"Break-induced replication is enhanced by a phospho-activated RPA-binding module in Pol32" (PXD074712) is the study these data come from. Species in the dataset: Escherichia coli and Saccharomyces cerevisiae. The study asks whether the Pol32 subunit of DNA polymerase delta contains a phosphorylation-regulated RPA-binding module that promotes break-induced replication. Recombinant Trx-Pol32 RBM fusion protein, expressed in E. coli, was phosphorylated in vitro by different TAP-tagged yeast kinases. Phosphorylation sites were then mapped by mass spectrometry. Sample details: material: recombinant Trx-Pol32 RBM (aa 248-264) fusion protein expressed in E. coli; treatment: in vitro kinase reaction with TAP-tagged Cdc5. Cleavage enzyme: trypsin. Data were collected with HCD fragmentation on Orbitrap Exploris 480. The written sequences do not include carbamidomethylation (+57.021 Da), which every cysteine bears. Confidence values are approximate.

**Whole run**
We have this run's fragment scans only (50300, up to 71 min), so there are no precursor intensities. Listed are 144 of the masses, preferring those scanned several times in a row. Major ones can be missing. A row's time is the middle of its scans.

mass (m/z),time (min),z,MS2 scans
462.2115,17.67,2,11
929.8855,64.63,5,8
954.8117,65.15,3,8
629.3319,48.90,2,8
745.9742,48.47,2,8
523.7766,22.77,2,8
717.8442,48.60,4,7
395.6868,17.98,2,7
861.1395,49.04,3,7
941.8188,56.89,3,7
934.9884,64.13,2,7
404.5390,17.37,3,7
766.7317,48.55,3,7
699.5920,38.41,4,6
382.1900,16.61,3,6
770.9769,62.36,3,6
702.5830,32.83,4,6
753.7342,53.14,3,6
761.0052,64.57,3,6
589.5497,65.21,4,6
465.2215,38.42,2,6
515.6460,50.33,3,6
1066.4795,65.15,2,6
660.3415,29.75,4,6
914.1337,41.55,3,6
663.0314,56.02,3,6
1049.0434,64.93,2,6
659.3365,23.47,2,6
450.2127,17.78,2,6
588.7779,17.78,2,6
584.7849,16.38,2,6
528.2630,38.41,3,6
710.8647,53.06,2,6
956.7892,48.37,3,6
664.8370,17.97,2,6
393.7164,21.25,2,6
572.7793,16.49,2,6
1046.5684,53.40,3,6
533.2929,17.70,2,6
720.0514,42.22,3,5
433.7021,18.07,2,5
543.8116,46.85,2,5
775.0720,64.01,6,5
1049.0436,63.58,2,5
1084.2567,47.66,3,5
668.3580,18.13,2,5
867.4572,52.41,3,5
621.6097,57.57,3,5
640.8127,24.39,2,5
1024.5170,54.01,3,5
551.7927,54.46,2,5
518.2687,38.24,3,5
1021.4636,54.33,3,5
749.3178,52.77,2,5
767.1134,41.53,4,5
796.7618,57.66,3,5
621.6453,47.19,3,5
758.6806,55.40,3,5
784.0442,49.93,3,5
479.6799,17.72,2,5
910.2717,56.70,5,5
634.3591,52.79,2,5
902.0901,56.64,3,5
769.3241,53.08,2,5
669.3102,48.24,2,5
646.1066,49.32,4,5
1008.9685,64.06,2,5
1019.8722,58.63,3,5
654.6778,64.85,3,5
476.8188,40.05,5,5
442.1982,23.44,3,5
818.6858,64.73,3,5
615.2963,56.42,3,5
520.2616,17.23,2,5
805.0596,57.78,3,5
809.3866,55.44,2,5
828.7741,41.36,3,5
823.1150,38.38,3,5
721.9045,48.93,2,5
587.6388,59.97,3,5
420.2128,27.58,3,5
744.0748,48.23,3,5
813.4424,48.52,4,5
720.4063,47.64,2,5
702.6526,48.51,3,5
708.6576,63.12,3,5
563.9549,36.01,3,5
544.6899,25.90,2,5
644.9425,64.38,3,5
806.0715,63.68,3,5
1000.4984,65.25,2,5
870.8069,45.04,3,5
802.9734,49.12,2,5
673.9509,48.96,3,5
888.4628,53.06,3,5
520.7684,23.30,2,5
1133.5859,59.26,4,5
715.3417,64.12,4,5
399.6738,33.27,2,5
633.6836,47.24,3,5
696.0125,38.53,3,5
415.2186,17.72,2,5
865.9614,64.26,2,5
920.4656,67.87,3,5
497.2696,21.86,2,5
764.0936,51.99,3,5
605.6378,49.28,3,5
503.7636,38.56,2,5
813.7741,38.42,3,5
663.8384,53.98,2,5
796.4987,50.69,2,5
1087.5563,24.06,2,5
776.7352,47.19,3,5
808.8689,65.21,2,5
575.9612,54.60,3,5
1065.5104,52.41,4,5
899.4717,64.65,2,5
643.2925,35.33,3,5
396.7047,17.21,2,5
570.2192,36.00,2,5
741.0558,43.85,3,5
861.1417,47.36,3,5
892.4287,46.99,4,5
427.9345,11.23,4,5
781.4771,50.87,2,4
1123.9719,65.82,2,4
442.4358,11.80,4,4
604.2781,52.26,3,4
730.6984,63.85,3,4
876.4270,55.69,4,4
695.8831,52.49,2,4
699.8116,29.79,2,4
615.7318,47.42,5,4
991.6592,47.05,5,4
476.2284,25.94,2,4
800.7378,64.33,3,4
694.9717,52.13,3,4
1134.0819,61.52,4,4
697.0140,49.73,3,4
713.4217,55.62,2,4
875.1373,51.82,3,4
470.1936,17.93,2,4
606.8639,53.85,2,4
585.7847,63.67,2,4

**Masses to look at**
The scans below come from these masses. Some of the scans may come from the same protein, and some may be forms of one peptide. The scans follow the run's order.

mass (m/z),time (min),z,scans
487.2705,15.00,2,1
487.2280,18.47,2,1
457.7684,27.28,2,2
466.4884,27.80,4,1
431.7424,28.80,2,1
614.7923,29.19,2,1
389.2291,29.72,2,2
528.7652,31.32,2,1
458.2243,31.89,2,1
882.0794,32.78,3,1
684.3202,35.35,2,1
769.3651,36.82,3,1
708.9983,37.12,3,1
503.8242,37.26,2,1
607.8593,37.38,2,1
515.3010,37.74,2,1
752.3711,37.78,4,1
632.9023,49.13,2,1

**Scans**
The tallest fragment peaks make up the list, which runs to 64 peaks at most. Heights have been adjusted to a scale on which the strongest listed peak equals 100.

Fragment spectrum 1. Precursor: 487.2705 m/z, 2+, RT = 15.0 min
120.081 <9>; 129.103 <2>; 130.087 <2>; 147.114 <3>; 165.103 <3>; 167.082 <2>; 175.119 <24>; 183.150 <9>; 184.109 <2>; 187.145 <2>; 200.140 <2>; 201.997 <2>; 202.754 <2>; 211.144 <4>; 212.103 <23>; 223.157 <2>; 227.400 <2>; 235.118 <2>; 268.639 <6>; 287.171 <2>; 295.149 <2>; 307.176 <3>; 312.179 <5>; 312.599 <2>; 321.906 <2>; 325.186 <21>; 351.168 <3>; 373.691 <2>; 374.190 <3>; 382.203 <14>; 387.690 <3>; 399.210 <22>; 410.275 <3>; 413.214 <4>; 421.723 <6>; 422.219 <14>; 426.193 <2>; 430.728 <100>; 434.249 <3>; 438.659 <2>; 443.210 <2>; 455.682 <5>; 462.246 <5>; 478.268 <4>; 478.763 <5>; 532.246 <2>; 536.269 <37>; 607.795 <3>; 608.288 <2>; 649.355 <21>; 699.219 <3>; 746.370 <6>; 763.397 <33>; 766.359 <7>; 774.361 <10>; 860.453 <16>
Peak identities: 175.12 (y1), 183.15 (a2), 184.11 (int PN-CO), 211.14 (b2), 212.10 (int PN), 268.64 (y4++), 295.15 (y2-NH3), 307.18 (b3-H2O), 312.18 (y2), 325.19 (b3), 373.69 (y6-NH3++), 382.20 (y6++), 399.21 (y3), 421.72 (y7-H2O++), 422.22 (y7-NH3++), 430.73 (y7++), 462.25 (int PNLH), 478.27 (parent-H2O++), 536.27 (y4), 649.36 (y5), 746.37 (y6-NH3), 763.40 (y6), 860.45 (y7)
Rank 1: LPNLHSHR (99%)
Source protein: Large ribosomal subunit protein bL28 (rpmB, P0A7M4)

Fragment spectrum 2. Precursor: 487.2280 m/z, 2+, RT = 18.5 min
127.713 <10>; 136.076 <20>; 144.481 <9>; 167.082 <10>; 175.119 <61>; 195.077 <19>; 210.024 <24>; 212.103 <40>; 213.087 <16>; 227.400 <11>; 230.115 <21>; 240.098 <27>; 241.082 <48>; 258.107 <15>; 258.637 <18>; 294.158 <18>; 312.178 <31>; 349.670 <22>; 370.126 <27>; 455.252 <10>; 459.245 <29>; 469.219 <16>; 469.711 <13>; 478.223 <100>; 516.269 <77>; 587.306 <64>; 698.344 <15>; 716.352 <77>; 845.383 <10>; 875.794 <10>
Peak identities: 175.12 (y1), 230.12 (a2), 240.10 (b2-H2O), 241.08 (b2-NH3), 258.11 (b2), 258.64 (y4++), 294.16 (y5++), 312.18 (y2), 349.67 (y6-H2O++), 370.13 (b3-NH3), 459.25 (y3), 478.22 (parent-H2O++), 516.27 (y4), 587.31 (y5), 698.34 (y6-H2O), 716.35 (y6), 845.38 (y7)
Rank 1: QEEAGFHR (99%)
Source protein: Replication restart protein PriB (priB, P67676)

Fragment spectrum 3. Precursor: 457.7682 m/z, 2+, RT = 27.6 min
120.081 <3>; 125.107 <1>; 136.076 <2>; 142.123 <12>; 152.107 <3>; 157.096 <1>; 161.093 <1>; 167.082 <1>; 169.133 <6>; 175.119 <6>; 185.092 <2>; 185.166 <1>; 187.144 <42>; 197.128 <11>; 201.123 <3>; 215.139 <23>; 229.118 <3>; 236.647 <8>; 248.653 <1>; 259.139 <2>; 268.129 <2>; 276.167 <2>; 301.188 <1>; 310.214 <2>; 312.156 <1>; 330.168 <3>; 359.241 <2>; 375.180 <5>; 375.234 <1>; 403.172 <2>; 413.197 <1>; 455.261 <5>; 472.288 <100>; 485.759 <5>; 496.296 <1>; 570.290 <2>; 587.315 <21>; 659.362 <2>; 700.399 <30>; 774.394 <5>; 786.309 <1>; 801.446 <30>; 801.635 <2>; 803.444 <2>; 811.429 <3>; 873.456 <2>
Peak identities: 175.12 (y1), 187.14 (a2), 197.13 (b2-H2O), 201.12 (int VT), 215.14 (b2), 229.12 (int ID), 236.65 (y4++), 259.14 (y2-NH3), 276.17 (y2), 310.21 (b3-H2O), 312.16 (int DPV), 330.17 (int TID), 375.23 (y3), 455.26 (y4-NH3), 472.29 (y4), 570.29 (y5-NH3), 587.32 (y5), 700.40 (y6), 801.45 (y7)
Rank 1: ITIDPVTR (99%)
Source protein: Hydrogenase-2 large chain (hybC, P0ACE1)

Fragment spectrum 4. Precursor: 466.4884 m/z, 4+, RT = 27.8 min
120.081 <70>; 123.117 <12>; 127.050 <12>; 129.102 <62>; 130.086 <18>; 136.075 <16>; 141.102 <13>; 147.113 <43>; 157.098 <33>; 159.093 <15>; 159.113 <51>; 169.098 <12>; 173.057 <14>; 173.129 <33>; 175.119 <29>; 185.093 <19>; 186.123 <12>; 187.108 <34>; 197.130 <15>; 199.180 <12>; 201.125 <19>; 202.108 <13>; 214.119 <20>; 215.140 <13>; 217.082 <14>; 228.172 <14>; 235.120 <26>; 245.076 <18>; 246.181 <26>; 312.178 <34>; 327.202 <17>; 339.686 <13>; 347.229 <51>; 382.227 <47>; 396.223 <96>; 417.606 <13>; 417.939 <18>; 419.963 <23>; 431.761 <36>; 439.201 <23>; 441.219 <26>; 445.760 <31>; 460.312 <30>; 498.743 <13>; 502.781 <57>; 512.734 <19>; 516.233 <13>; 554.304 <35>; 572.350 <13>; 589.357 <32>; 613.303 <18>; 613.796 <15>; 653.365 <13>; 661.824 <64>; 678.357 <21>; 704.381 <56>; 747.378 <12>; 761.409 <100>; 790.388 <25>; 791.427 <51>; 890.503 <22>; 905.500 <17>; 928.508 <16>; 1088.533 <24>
Peak identities: 120.08 (Imm-F), 159.11 (a2), 169.10 (b2-H2O), 175.12 (y1), 187.11 (b2), 312.18 (y2), 419.96 (y14++++), 441.22 (y3), 554.30 (y4), 613.30 (y9++), 653.37 (y5), 661.82 (y10++), 790.39 (y13++), 928.51 (y7), 1088.53 (y8)
Rank 1: VSPSGIPHCQFVLEHR (99%)
Source protein: Replication restart protein PriB (priB, P67676)

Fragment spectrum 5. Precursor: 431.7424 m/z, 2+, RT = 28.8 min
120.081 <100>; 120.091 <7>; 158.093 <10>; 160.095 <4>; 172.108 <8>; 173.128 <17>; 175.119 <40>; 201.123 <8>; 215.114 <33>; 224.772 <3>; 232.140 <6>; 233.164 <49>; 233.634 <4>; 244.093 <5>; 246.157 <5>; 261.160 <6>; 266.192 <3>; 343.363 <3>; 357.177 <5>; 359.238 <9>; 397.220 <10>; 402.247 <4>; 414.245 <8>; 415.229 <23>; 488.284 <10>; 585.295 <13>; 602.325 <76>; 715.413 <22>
Peak identities: 120.08 (Imm-F), 233.16 (a2), 261.16 (b2), 488.28 (b4), 585.30 (b5-NH3), 602.33 (b5), 715.41 (y6)
Rank 1: FILNNNK (70%)
Source protein: Protein ECM30 (ECM30, Q06673, Saccharomyces cerevisiae), if the peptide is right

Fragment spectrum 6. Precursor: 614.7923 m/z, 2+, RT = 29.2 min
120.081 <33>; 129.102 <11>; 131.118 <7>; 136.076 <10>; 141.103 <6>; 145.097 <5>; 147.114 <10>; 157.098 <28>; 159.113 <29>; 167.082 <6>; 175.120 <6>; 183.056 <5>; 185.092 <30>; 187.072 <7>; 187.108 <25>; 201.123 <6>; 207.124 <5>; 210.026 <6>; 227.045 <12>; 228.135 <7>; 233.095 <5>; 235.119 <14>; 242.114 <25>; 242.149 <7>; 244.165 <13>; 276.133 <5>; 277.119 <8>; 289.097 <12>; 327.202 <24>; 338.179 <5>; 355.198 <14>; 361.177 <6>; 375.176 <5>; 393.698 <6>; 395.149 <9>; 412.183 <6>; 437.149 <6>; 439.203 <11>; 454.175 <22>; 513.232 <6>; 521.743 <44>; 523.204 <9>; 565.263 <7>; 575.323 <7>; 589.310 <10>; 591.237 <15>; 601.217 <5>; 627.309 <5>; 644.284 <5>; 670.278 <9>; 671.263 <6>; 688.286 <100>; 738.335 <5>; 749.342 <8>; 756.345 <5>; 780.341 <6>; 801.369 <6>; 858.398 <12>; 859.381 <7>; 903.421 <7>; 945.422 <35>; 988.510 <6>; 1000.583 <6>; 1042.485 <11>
Peak identities: 120.08 (Imm-F), 157.10 (int SP-CO), 159.11 (a2), 167.08 (int SP-H2O), 185.09 (int SP), 187.11 (b2), 207.12 (int PH-CO), 235.12 (int PH), 242.11 (int PSG), 276.13 (y2-H2O), 277.12 (y2-NH3), 289.10 (int CQ), 355.20 (int PSGI), 395.15 (int PHC), 437.15 (y3-NH3), 454.18 (y3), 513.23 (y9-NH3++), 521.74 (y9++), 565.26 (y10++), 589.31 (int PSGIPH), 591.24 (y4), 671.26 (y5-NH3), 688.29 (y5), 801.37 (y6), 858.40 (y7), 945.42 (y8), 1042.49 (y9)
Rank 1: VSPSGIPHCQF (99%)
Source protein: Replication restart protein PriB (priB, P67676)

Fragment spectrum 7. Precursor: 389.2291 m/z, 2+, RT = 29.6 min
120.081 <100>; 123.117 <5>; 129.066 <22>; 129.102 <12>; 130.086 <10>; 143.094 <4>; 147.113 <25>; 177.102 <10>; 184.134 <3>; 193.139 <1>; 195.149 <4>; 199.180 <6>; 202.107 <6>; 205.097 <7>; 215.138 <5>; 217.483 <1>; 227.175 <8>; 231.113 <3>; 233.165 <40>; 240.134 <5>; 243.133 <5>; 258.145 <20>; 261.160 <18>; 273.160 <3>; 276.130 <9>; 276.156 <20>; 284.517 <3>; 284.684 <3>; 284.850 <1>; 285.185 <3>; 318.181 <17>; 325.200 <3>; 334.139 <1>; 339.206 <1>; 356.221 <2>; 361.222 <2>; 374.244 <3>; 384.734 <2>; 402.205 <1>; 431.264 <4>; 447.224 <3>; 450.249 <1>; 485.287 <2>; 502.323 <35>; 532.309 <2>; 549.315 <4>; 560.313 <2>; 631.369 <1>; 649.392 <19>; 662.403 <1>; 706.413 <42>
Peak identities: 120.08 (Imm-F), 129.07 (b2), 129.10 (y1-H2O), 130.09 (y1-NH3), 147.11 (y1), 177.10 (int GF-CO), 199.18 (int LL-CO), 205.10 (int GF), 215.14 (int LE-CO), 227.18 (int LL), 233.17 (int FL-CO), 243.13 (int LE), 258.15 (y2-H2O), 261.16 (int FL), 276.16 (y2), 318.18 (int GFL), 325.20 (y5++), 374.24 (int FLL), 431.26 (int GFLL), 502.32 (y4), 649.39 (y5), 706.41 (y6)
Rank 1: AGFLLEK (98%)
Source protein: Phosphoglycerate kinase (PGK1, P00560, Saccharomyces cerevisiae)

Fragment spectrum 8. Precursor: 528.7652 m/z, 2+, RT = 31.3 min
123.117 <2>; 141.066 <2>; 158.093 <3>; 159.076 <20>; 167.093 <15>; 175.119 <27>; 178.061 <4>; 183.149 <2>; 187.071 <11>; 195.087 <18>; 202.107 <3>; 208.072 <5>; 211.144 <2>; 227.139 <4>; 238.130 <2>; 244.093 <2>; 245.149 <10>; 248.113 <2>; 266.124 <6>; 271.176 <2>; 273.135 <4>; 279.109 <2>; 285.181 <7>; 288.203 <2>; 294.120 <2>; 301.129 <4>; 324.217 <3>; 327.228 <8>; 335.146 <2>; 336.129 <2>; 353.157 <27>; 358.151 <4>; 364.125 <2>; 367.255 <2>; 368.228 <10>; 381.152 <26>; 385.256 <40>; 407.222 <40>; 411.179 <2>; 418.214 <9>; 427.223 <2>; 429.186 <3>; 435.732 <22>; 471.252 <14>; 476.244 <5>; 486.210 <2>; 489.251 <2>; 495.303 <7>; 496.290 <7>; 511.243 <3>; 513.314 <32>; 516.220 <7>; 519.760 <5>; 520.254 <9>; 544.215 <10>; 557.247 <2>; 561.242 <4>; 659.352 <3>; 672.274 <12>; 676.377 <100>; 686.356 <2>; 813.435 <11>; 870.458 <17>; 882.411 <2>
Peak identities: 141.07 (b2-CH4SO), 158.09 (y1-NH3), 175.12 (y1), 271.18 (y2-NH3), 288.20 (y2), 368.23 (y3-NH3), 385.26 (y3), 495.30 (y4-H2O), 496.29 (y4-NH3), 513.31 (y4), 516.22 (a5), 519.76 (parent-H2O++), 520.25 (parent-NH3++), 544.22 (b5), 672.27 (b6), 882.41 (b8)
Rank 1: M(+15.99)GNPQQPLR (45%)
Source protein: Uncharacterized protein (AU473_05440, A0AAN1AEU9), if the peptide is right

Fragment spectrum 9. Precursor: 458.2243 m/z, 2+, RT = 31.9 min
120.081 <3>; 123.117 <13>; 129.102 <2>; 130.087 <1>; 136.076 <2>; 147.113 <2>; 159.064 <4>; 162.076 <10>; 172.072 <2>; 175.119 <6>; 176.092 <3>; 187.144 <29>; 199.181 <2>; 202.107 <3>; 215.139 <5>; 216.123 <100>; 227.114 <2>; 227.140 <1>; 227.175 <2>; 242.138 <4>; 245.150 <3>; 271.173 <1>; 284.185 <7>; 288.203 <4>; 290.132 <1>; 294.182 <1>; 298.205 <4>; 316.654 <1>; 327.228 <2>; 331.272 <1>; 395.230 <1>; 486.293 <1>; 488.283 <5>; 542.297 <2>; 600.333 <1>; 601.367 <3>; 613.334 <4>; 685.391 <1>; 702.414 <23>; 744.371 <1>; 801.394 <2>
Peak identities: 120.08 (Imm-F), 129.10 (y1-H2O), 130.09 (y1-NH3), 147.11 (y1), 172.07 (b3), 294.18 (y2), 395.23 (y3), 542.30 (y4), 613.33 (y5), 744.37 (y6), 801.39 (y7)
Rank 1: GGGMAFTFK (90%)
Source protein: Phosphoglycerate kinase (PGK1, P00560, Saccharomyces cerevisiae)

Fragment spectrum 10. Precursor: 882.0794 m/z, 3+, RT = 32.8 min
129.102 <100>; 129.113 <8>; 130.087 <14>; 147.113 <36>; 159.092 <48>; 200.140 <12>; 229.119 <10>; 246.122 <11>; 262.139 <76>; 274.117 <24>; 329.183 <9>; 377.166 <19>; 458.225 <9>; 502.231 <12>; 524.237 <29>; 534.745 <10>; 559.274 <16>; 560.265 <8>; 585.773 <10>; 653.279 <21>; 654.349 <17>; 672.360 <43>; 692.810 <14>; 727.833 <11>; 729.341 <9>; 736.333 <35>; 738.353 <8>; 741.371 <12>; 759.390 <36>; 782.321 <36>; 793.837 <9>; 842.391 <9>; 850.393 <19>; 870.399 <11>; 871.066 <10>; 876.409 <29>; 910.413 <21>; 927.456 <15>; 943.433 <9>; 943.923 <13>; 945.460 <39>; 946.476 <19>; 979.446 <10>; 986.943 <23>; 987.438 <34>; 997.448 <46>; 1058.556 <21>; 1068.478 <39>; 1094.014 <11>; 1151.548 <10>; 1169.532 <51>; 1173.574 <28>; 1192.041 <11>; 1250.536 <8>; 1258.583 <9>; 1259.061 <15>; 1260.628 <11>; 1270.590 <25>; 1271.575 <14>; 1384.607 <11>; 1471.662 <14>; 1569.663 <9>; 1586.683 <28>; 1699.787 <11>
Peak identities: 129.10 (y1-H2O), 130.09 (y1-NH3), 147.11 (y1), 159.09 (Imm-W), 200.14 (b2), 229.12 (int LD), 246.12 (int SW-CO), 262.14 (y2), 274.12 (int SW), 329.18 (b3), 377.17 (y3), 458.23 (b4), 502.23 (int SWLD), 524.24 (y4), 534.75 (y9++), 559.27 (b5), 653.28 (y5), 654.35 (b6-H2O), 672.36 (b6), 692.81 (y12++), 729.34 (b13-H2O++), 736.33 (y13++), 738.35 (b13++), 741.37 (b7-H2O), 759.39 (b7), 782.32 (y6), 793.84 (y14++), 850.39 (y15++), 876.41 (parent-NH3+++), 910.41 (y7), 927.46 (b8-H2O), 943.43 (y16++), 945.46 (b8), 979.45 (y8-H2O), 986.94 (y17++), 987.44 (y17++ iso1), 997.45 (y8), 1058.56 (b9), 1068.48 (y9), 1094.01 (y19++), 1169.53 (y10), 1173.57 (b10), 1192.04 (b21++), 1258.58 (y22++), 1260.63 (b11), 1270.59 (y11), 1384.61 (y12), 1471.66 (y13), 1569.66 (y14-NH3), 1586.68 (y14), 1699.79 (y15)
Rank 1: KAEETISWLDSNTTASKEEFDDK (99%)
Source protein: Heat shock protein SSA1 (SSA1, P10591, Saccharomyces cerevisiae)

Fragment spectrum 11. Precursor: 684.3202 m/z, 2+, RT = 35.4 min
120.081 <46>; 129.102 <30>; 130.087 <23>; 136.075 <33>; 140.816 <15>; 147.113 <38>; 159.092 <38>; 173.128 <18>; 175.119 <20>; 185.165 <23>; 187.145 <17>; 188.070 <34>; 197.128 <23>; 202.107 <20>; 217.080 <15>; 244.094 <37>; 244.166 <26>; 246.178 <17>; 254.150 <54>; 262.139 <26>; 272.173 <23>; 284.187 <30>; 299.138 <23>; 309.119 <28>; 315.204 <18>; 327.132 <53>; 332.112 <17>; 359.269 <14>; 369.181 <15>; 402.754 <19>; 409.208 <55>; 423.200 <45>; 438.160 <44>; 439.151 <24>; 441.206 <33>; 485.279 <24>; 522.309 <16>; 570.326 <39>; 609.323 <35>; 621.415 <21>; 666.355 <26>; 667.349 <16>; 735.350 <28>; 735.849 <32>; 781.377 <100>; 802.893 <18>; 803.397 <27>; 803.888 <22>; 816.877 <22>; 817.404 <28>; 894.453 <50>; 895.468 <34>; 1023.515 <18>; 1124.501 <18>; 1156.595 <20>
Peak identities: 120.08 (Imm-F), 129.10 (y1-H2O), 130.09 (y1-NH3), 147.11 (y1), 244.09 (b2), 262.14 (y2), 327.13 (b3-H2O), 409.21 (y3), 609.32 (y5), 781.38 (y7), 894.45 (y8), 1023.52 (y9)
Rank 1: ENTEIGDSIFDK (99%)
Source protein: Phosphoglycerate kinase (PGK1, P00560, Saccharomyces cerevisiae)

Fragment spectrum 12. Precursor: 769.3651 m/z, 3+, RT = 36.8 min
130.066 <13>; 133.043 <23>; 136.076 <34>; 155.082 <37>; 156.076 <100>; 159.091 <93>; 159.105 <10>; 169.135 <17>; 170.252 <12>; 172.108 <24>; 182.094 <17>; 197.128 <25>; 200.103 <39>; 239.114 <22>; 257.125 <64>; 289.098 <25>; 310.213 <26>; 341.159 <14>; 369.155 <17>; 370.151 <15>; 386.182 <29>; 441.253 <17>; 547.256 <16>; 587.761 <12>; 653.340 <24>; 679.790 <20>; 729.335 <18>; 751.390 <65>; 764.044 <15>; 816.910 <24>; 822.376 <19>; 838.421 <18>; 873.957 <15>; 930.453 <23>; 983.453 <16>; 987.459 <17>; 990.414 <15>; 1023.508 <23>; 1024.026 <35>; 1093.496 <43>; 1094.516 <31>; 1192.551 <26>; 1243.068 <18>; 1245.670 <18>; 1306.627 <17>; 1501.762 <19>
Peak identities: 133.04 (Imm-C(cam)), 156.08 (y1), 159.09 (Imm-W), 169.14 (int PV-CO), 172.11 (a2), 182.09 (b2-H2O), 197.13 (int PV), 200.10 (b2), 239.11 (y2-H2O), 257.13 (y2), 289.10 (int CQ), 310.21 (int PVI), 369.16 (b3-NH3), 386.18 (b3), 441.25 (y4), 547.26 (y10++), 653.34 (y12++), 751.39 (y14++), 816.91 (y15++), 1093.50 (y10), 1192.55 (y11), 1501.76 (y14)
Rank 1: QAWCQMPVIVSGHENQAITH (99%)
Source protein: Replication restart protein PriB (priB, P67676)

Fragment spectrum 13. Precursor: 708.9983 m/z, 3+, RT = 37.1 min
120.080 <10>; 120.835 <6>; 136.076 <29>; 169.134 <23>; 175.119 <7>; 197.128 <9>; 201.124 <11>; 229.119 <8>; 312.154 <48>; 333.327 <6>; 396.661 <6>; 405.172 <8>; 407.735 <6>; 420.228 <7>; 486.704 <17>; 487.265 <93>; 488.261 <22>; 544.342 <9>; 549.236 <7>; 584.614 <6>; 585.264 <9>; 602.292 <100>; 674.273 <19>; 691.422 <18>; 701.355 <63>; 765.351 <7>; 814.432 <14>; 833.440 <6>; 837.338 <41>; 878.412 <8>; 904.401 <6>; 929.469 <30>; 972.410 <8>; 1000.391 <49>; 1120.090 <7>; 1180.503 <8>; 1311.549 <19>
Peak identities: 136.08 (Imm-Y), 169.13 (int PV-CO), 175.12 (y1), 197.13 (int PV), 201.12 (int DI-CO), 229.12 (int DI), 312.15 (int PVD), 487.27 (y5), 549.24 (b8++), 585.26 (y6-NH3), 602.29 (y6), 674.27 (b5), 701.36 (y7), 814.43 (y8), 837.34 (b6), 929.47 (y9), 972.41 (a7), 1000.39 (b7), 1311.55 (b10)
Rank 1: MNYHQYYPVDIVN(+0.98)GPGTR (99%)
Source protein: Anaerobic ribonucleoside-triphosphate reductase-activating protein (nrdG, P0A9N9)

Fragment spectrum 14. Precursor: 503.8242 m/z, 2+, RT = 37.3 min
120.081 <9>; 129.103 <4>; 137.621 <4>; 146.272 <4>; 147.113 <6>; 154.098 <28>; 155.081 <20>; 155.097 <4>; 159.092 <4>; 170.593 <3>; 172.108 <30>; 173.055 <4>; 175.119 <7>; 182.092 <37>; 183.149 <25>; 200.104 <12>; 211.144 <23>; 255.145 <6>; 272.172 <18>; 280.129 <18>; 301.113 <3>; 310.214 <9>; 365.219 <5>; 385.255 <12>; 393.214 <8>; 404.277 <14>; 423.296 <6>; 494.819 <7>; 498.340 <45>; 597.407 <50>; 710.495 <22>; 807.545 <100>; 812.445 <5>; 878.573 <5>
Peak identities: 172.11 (a2), 175.12 (y1), 182.09 (b2-H2O), 183.15 (int PL-CO), 200.10 (b2), 211.14 (int PL), 255.15 (y2-NH3), 272.17 (y2), 280.13 (b3-NH3), 310.21 (int PLV), 385.26 (y3), 393.21 (b4-NH3), 404.28 (y7++), 423.30 (int PLVL), 494.82 (parent-H2O++), 498.34 (y4), 597.41 (y5), 710.50 (y6), 807.55 (y7), 878.57 (y8)
Rank 1: QAPLVLIPR (99%)
Source protein: Penicillin-binding protein activator LpoA (lpoA, P45464)

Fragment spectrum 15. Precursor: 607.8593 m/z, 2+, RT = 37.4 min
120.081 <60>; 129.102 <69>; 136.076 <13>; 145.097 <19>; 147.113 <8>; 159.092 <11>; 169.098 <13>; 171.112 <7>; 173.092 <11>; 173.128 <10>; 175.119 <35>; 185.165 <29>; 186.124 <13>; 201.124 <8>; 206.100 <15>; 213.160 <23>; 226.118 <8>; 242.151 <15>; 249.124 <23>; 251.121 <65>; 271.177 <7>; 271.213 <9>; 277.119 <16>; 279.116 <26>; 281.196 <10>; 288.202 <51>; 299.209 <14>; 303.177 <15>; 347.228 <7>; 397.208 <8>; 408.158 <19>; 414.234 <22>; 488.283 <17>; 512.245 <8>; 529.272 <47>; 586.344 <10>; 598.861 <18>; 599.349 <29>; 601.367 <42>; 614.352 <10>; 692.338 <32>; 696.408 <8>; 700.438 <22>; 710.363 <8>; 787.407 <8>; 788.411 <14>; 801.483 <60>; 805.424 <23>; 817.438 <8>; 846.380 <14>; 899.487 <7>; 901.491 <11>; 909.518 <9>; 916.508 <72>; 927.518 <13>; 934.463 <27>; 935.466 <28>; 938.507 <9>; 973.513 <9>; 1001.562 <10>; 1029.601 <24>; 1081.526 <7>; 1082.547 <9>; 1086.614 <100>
Peak identities: 169.10 (b2-NH3), 171.11 (int GI), 173.13 (int TV-CO), 175.12 (y1), 185.17 (int VL-CO), 186.12 (b2), 201.12 (int TV), 213.16 (int VL), 271.18 (y2-NH3), 271.21 (a3), 281.20 (b3-H2O), 288.20 (y2), 299.21 (b3), 397.21 (b4-NH3), 414.23 (b4), 488.28 (y4), 598.86 (parent-H2O++), 599.35 (parent-NH3++), 601.37 (y5), 614.35 (b6), 700.44 (y6), 801.48 (y7), 899.49 (y8-NH3), 916.51 (y8), 927.52 (b9), 1029.60 (y9), 1086.61 (y10)
Rank 1: KGIDTVLAELR (99%)
Source protein: Large ribosomal subunit protein bL28 (rpmB, P0A7M4)

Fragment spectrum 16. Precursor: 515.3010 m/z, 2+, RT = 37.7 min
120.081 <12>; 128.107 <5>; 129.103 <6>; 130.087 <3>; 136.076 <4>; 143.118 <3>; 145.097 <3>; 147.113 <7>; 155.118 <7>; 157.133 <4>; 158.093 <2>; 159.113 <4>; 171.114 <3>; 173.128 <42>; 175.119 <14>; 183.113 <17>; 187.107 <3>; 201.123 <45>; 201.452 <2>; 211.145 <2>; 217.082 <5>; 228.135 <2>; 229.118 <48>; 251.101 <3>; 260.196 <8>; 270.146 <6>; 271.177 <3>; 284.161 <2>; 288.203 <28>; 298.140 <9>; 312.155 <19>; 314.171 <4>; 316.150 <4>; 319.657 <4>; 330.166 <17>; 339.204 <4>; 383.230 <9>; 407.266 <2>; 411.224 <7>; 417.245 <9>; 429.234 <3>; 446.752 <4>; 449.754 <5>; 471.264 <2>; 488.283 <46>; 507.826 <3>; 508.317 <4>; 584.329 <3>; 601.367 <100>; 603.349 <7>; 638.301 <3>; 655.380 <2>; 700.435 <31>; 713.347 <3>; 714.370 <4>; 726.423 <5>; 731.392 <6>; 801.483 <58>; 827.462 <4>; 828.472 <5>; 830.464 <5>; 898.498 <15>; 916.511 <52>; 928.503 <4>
Relative to scan 15, this peptide measures about 185.12 Da lighter. The peaks in common include that scan's y1, y2, y4, y5, y6, y7 and y8. Shifted by that mass: that scan's b4 to 229.12 (b2 here), b6 to 429.23 (b4 here).
Peak identities: 158.09 (y1-NH3), 175.12 (y1), 201.12 (a2), 217.08 (int DT), 229.12 (b2), 271.18 (y2-NH3), 288.20 (y2), 298.14 (int DTV-H2O), 312.16 (b3-H2O), 314.17 (int LAE), 316.15 (int DTV), 330.17 (b3), 411.22 (b4-H2O), 417.25 (y3), 429.23 (b4), 449.75 (y8-H2O++), 488.28 (y4), 601.37 (y5), 700.44 (y6), 801.48 (y7), 898.50 (y8-H2O), 916.51 (y8)
Rank 1: IDTVLAELR (99%)
Source protein: Large ribosomal subunit protein bL28 (rpmB, P0A7M4)

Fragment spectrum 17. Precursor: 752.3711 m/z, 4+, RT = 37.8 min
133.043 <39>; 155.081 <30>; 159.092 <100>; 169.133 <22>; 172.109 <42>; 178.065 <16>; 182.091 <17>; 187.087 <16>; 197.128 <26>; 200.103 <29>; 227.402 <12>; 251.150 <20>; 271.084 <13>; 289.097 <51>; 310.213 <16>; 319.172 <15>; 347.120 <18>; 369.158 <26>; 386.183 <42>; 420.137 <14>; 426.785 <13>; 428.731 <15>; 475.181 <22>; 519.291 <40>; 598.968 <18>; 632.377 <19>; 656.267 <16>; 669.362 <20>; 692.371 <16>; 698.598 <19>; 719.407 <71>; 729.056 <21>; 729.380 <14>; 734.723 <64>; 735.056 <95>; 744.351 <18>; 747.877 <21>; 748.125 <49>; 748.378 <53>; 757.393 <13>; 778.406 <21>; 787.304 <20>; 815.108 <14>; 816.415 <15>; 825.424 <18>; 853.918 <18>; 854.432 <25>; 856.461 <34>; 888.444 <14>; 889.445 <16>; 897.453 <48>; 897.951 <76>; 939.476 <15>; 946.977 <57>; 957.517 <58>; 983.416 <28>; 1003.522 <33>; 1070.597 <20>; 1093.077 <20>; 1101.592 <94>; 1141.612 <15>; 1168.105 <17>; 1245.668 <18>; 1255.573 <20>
Against scan 12, the neutral mass is about 700.38 Da heavier. Recurring here: that scan's b2 and b3. Moved by the same mass, divided by the ion's charge: that scan's y1 to 856.46 (y8 here), y2 to 957.52 (y9 here), y4 to 1141.61 (y11 here), y10++ to 897.45 (y17++ here), y12++ to 1003.52 (y19++ here).
Peak identities: 133.04 (Imm-C(cam)), 159.09 (Imm-W), 169.13 (int PV-CO), 172.11 (a2), 182.09 (b2-H2O), 197.13 (int PV), 200.10 (b2), 289.10 (int CQ), 310.21 (int PVI), 319.17 (y3), 347.12 (int WC), 369.16 (b3-NH3), 386.18 (b3), 420.14 (int CQM), 428.73 (y8++), 519.29 (y5), 632.38 (y6), 656.27 (b5-H2O), 669.36 (y19+++), 692.37 (y13++), 719.41 (y7), 734.72 (y21+++), 735.06 (y21+++ iso1), 747.88 (parent-H2O++++), 748.13 (parent-NH3++++), 748.38 (y14-NH3++), 778.41 (y22+++), 787.30 (b6-H2O), 816.42 (y15-H2O++), 825.42 (y15++), 853.92 (y16++), 856.46 (y8), 888.44 (y17-H2O++), 897.45 (y17++), 897.95 (y17++ iso1), 946.98 (y18++), 957.52 (y9), 983.42 (b8-H2O), 1003.52 (y19++), 1070.60 (y10), 1093.08 (y21-NH3++), 1101.59 (y21++), 1141.61 (y11)
Rank 1: QAWCQMPVIVSGHENQAITHSITVGSR (99%)
Source protein: Replication restart protein PriB (priB, P67676)

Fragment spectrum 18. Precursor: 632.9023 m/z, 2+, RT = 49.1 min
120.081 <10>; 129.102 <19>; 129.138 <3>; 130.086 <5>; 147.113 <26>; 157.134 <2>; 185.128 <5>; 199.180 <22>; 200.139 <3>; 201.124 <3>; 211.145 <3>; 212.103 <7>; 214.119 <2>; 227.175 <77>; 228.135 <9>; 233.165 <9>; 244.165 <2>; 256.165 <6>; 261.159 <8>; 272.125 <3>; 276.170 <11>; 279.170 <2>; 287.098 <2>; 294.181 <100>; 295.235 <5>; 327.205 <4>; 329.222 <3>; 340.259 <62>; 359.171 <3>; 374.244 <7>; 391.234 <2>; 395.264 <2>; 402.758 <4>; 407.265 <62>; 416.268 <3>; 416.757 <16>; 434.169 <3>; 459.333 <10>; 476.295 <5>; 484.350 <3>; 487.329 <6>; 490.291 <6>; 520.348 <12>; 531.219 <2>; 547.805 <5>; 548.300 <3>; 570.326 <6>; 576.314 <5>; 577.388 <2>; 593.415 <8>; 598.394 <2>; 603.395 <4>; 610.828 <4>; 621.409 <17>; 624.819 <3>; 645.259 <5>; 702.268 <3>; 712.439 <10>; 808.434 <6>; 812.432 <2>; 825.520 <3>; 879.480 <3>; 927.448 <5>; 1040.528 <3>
Peak identities: 129.10 (y1-H2O), 130.09 (y1-NH3), 147.11 (y1), 157.13 (a2), 185.13 (b2), 256.17 (b3), 327.21 (b4), 712.44 (y7), 825.52 (y8)
Rank 1: LAAALLPLLANGK (90%)
Source protein: Lipid-A-disaccharide synthase (lpxB, Q8X8X7)

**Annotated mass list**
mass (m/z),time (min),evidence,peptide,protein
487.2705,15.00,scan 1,LPNLHSHR,rpmB
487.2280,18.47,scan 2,QEEAGFHR,priB
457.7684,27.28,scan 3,ITIDPVTR,hybC
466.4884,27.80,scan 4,VSPSGIPHCQFVLEHR,priB
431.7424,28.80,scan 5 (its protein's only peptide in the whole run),FILNNNK (uncertain),"ECM30, if the peptide is right (rests on one peptide)"
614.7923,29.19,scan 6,VSPSGIPHCQF,priB
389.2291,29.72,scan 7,AGFLLEK,PGK1
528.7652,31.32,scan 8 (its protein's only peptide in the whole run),M(+15.99)GNPQQPLR (only a guess),"Uncharacterized protein (A0AAN1AEU9), if the peptide is right (rests on one peptide)"
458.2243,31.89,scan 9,GGGMAFTFK,PGK1
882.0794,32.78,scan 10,KAEETISWLDSNTTASKEEFDDK,SSA1
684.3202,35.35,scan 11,ENTEIGDSIFDK,PGK1
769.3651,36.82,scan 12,QAWCQMPVIVSGHENQAITH,priB
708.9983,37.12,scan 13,MNYHQYYPVDIVN(+0.98)GPGTR,nrdG
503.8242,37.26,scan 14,QAPLVLIPR,lpoA
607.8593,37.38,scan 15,KGIDTVLAELR,rpmB
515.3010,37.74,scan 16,IDTVLAELR,rpmB
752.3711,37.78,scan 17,QAWCQMPVIVSGHENQAITHSITVGSR,priB
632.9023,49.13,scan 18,LAAALLPLLANGK,lpxB

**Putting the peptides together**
- Scans 1, 15 and 16: 3 peptides of Large ribosomal subunit protein bL28 (rpmB, P0A7M4). These scans cover residues 30-37 and 62-72 of its 78 residues.
- Scans 2, 4, 6, 12 and 17: 5 peptides of Replication restart protein PriB (priB, P67676). These scans cover residues 19-34 and 37-71 of its 104 residues.
- Scans 7, 9 and 11: 3 peptides of Phosphoglycerate kinase (PGK1, P00560, Saccharomyces cerevisiae). These scans cover residues 184-190, 235-243 and 247-258 of its 416 residues.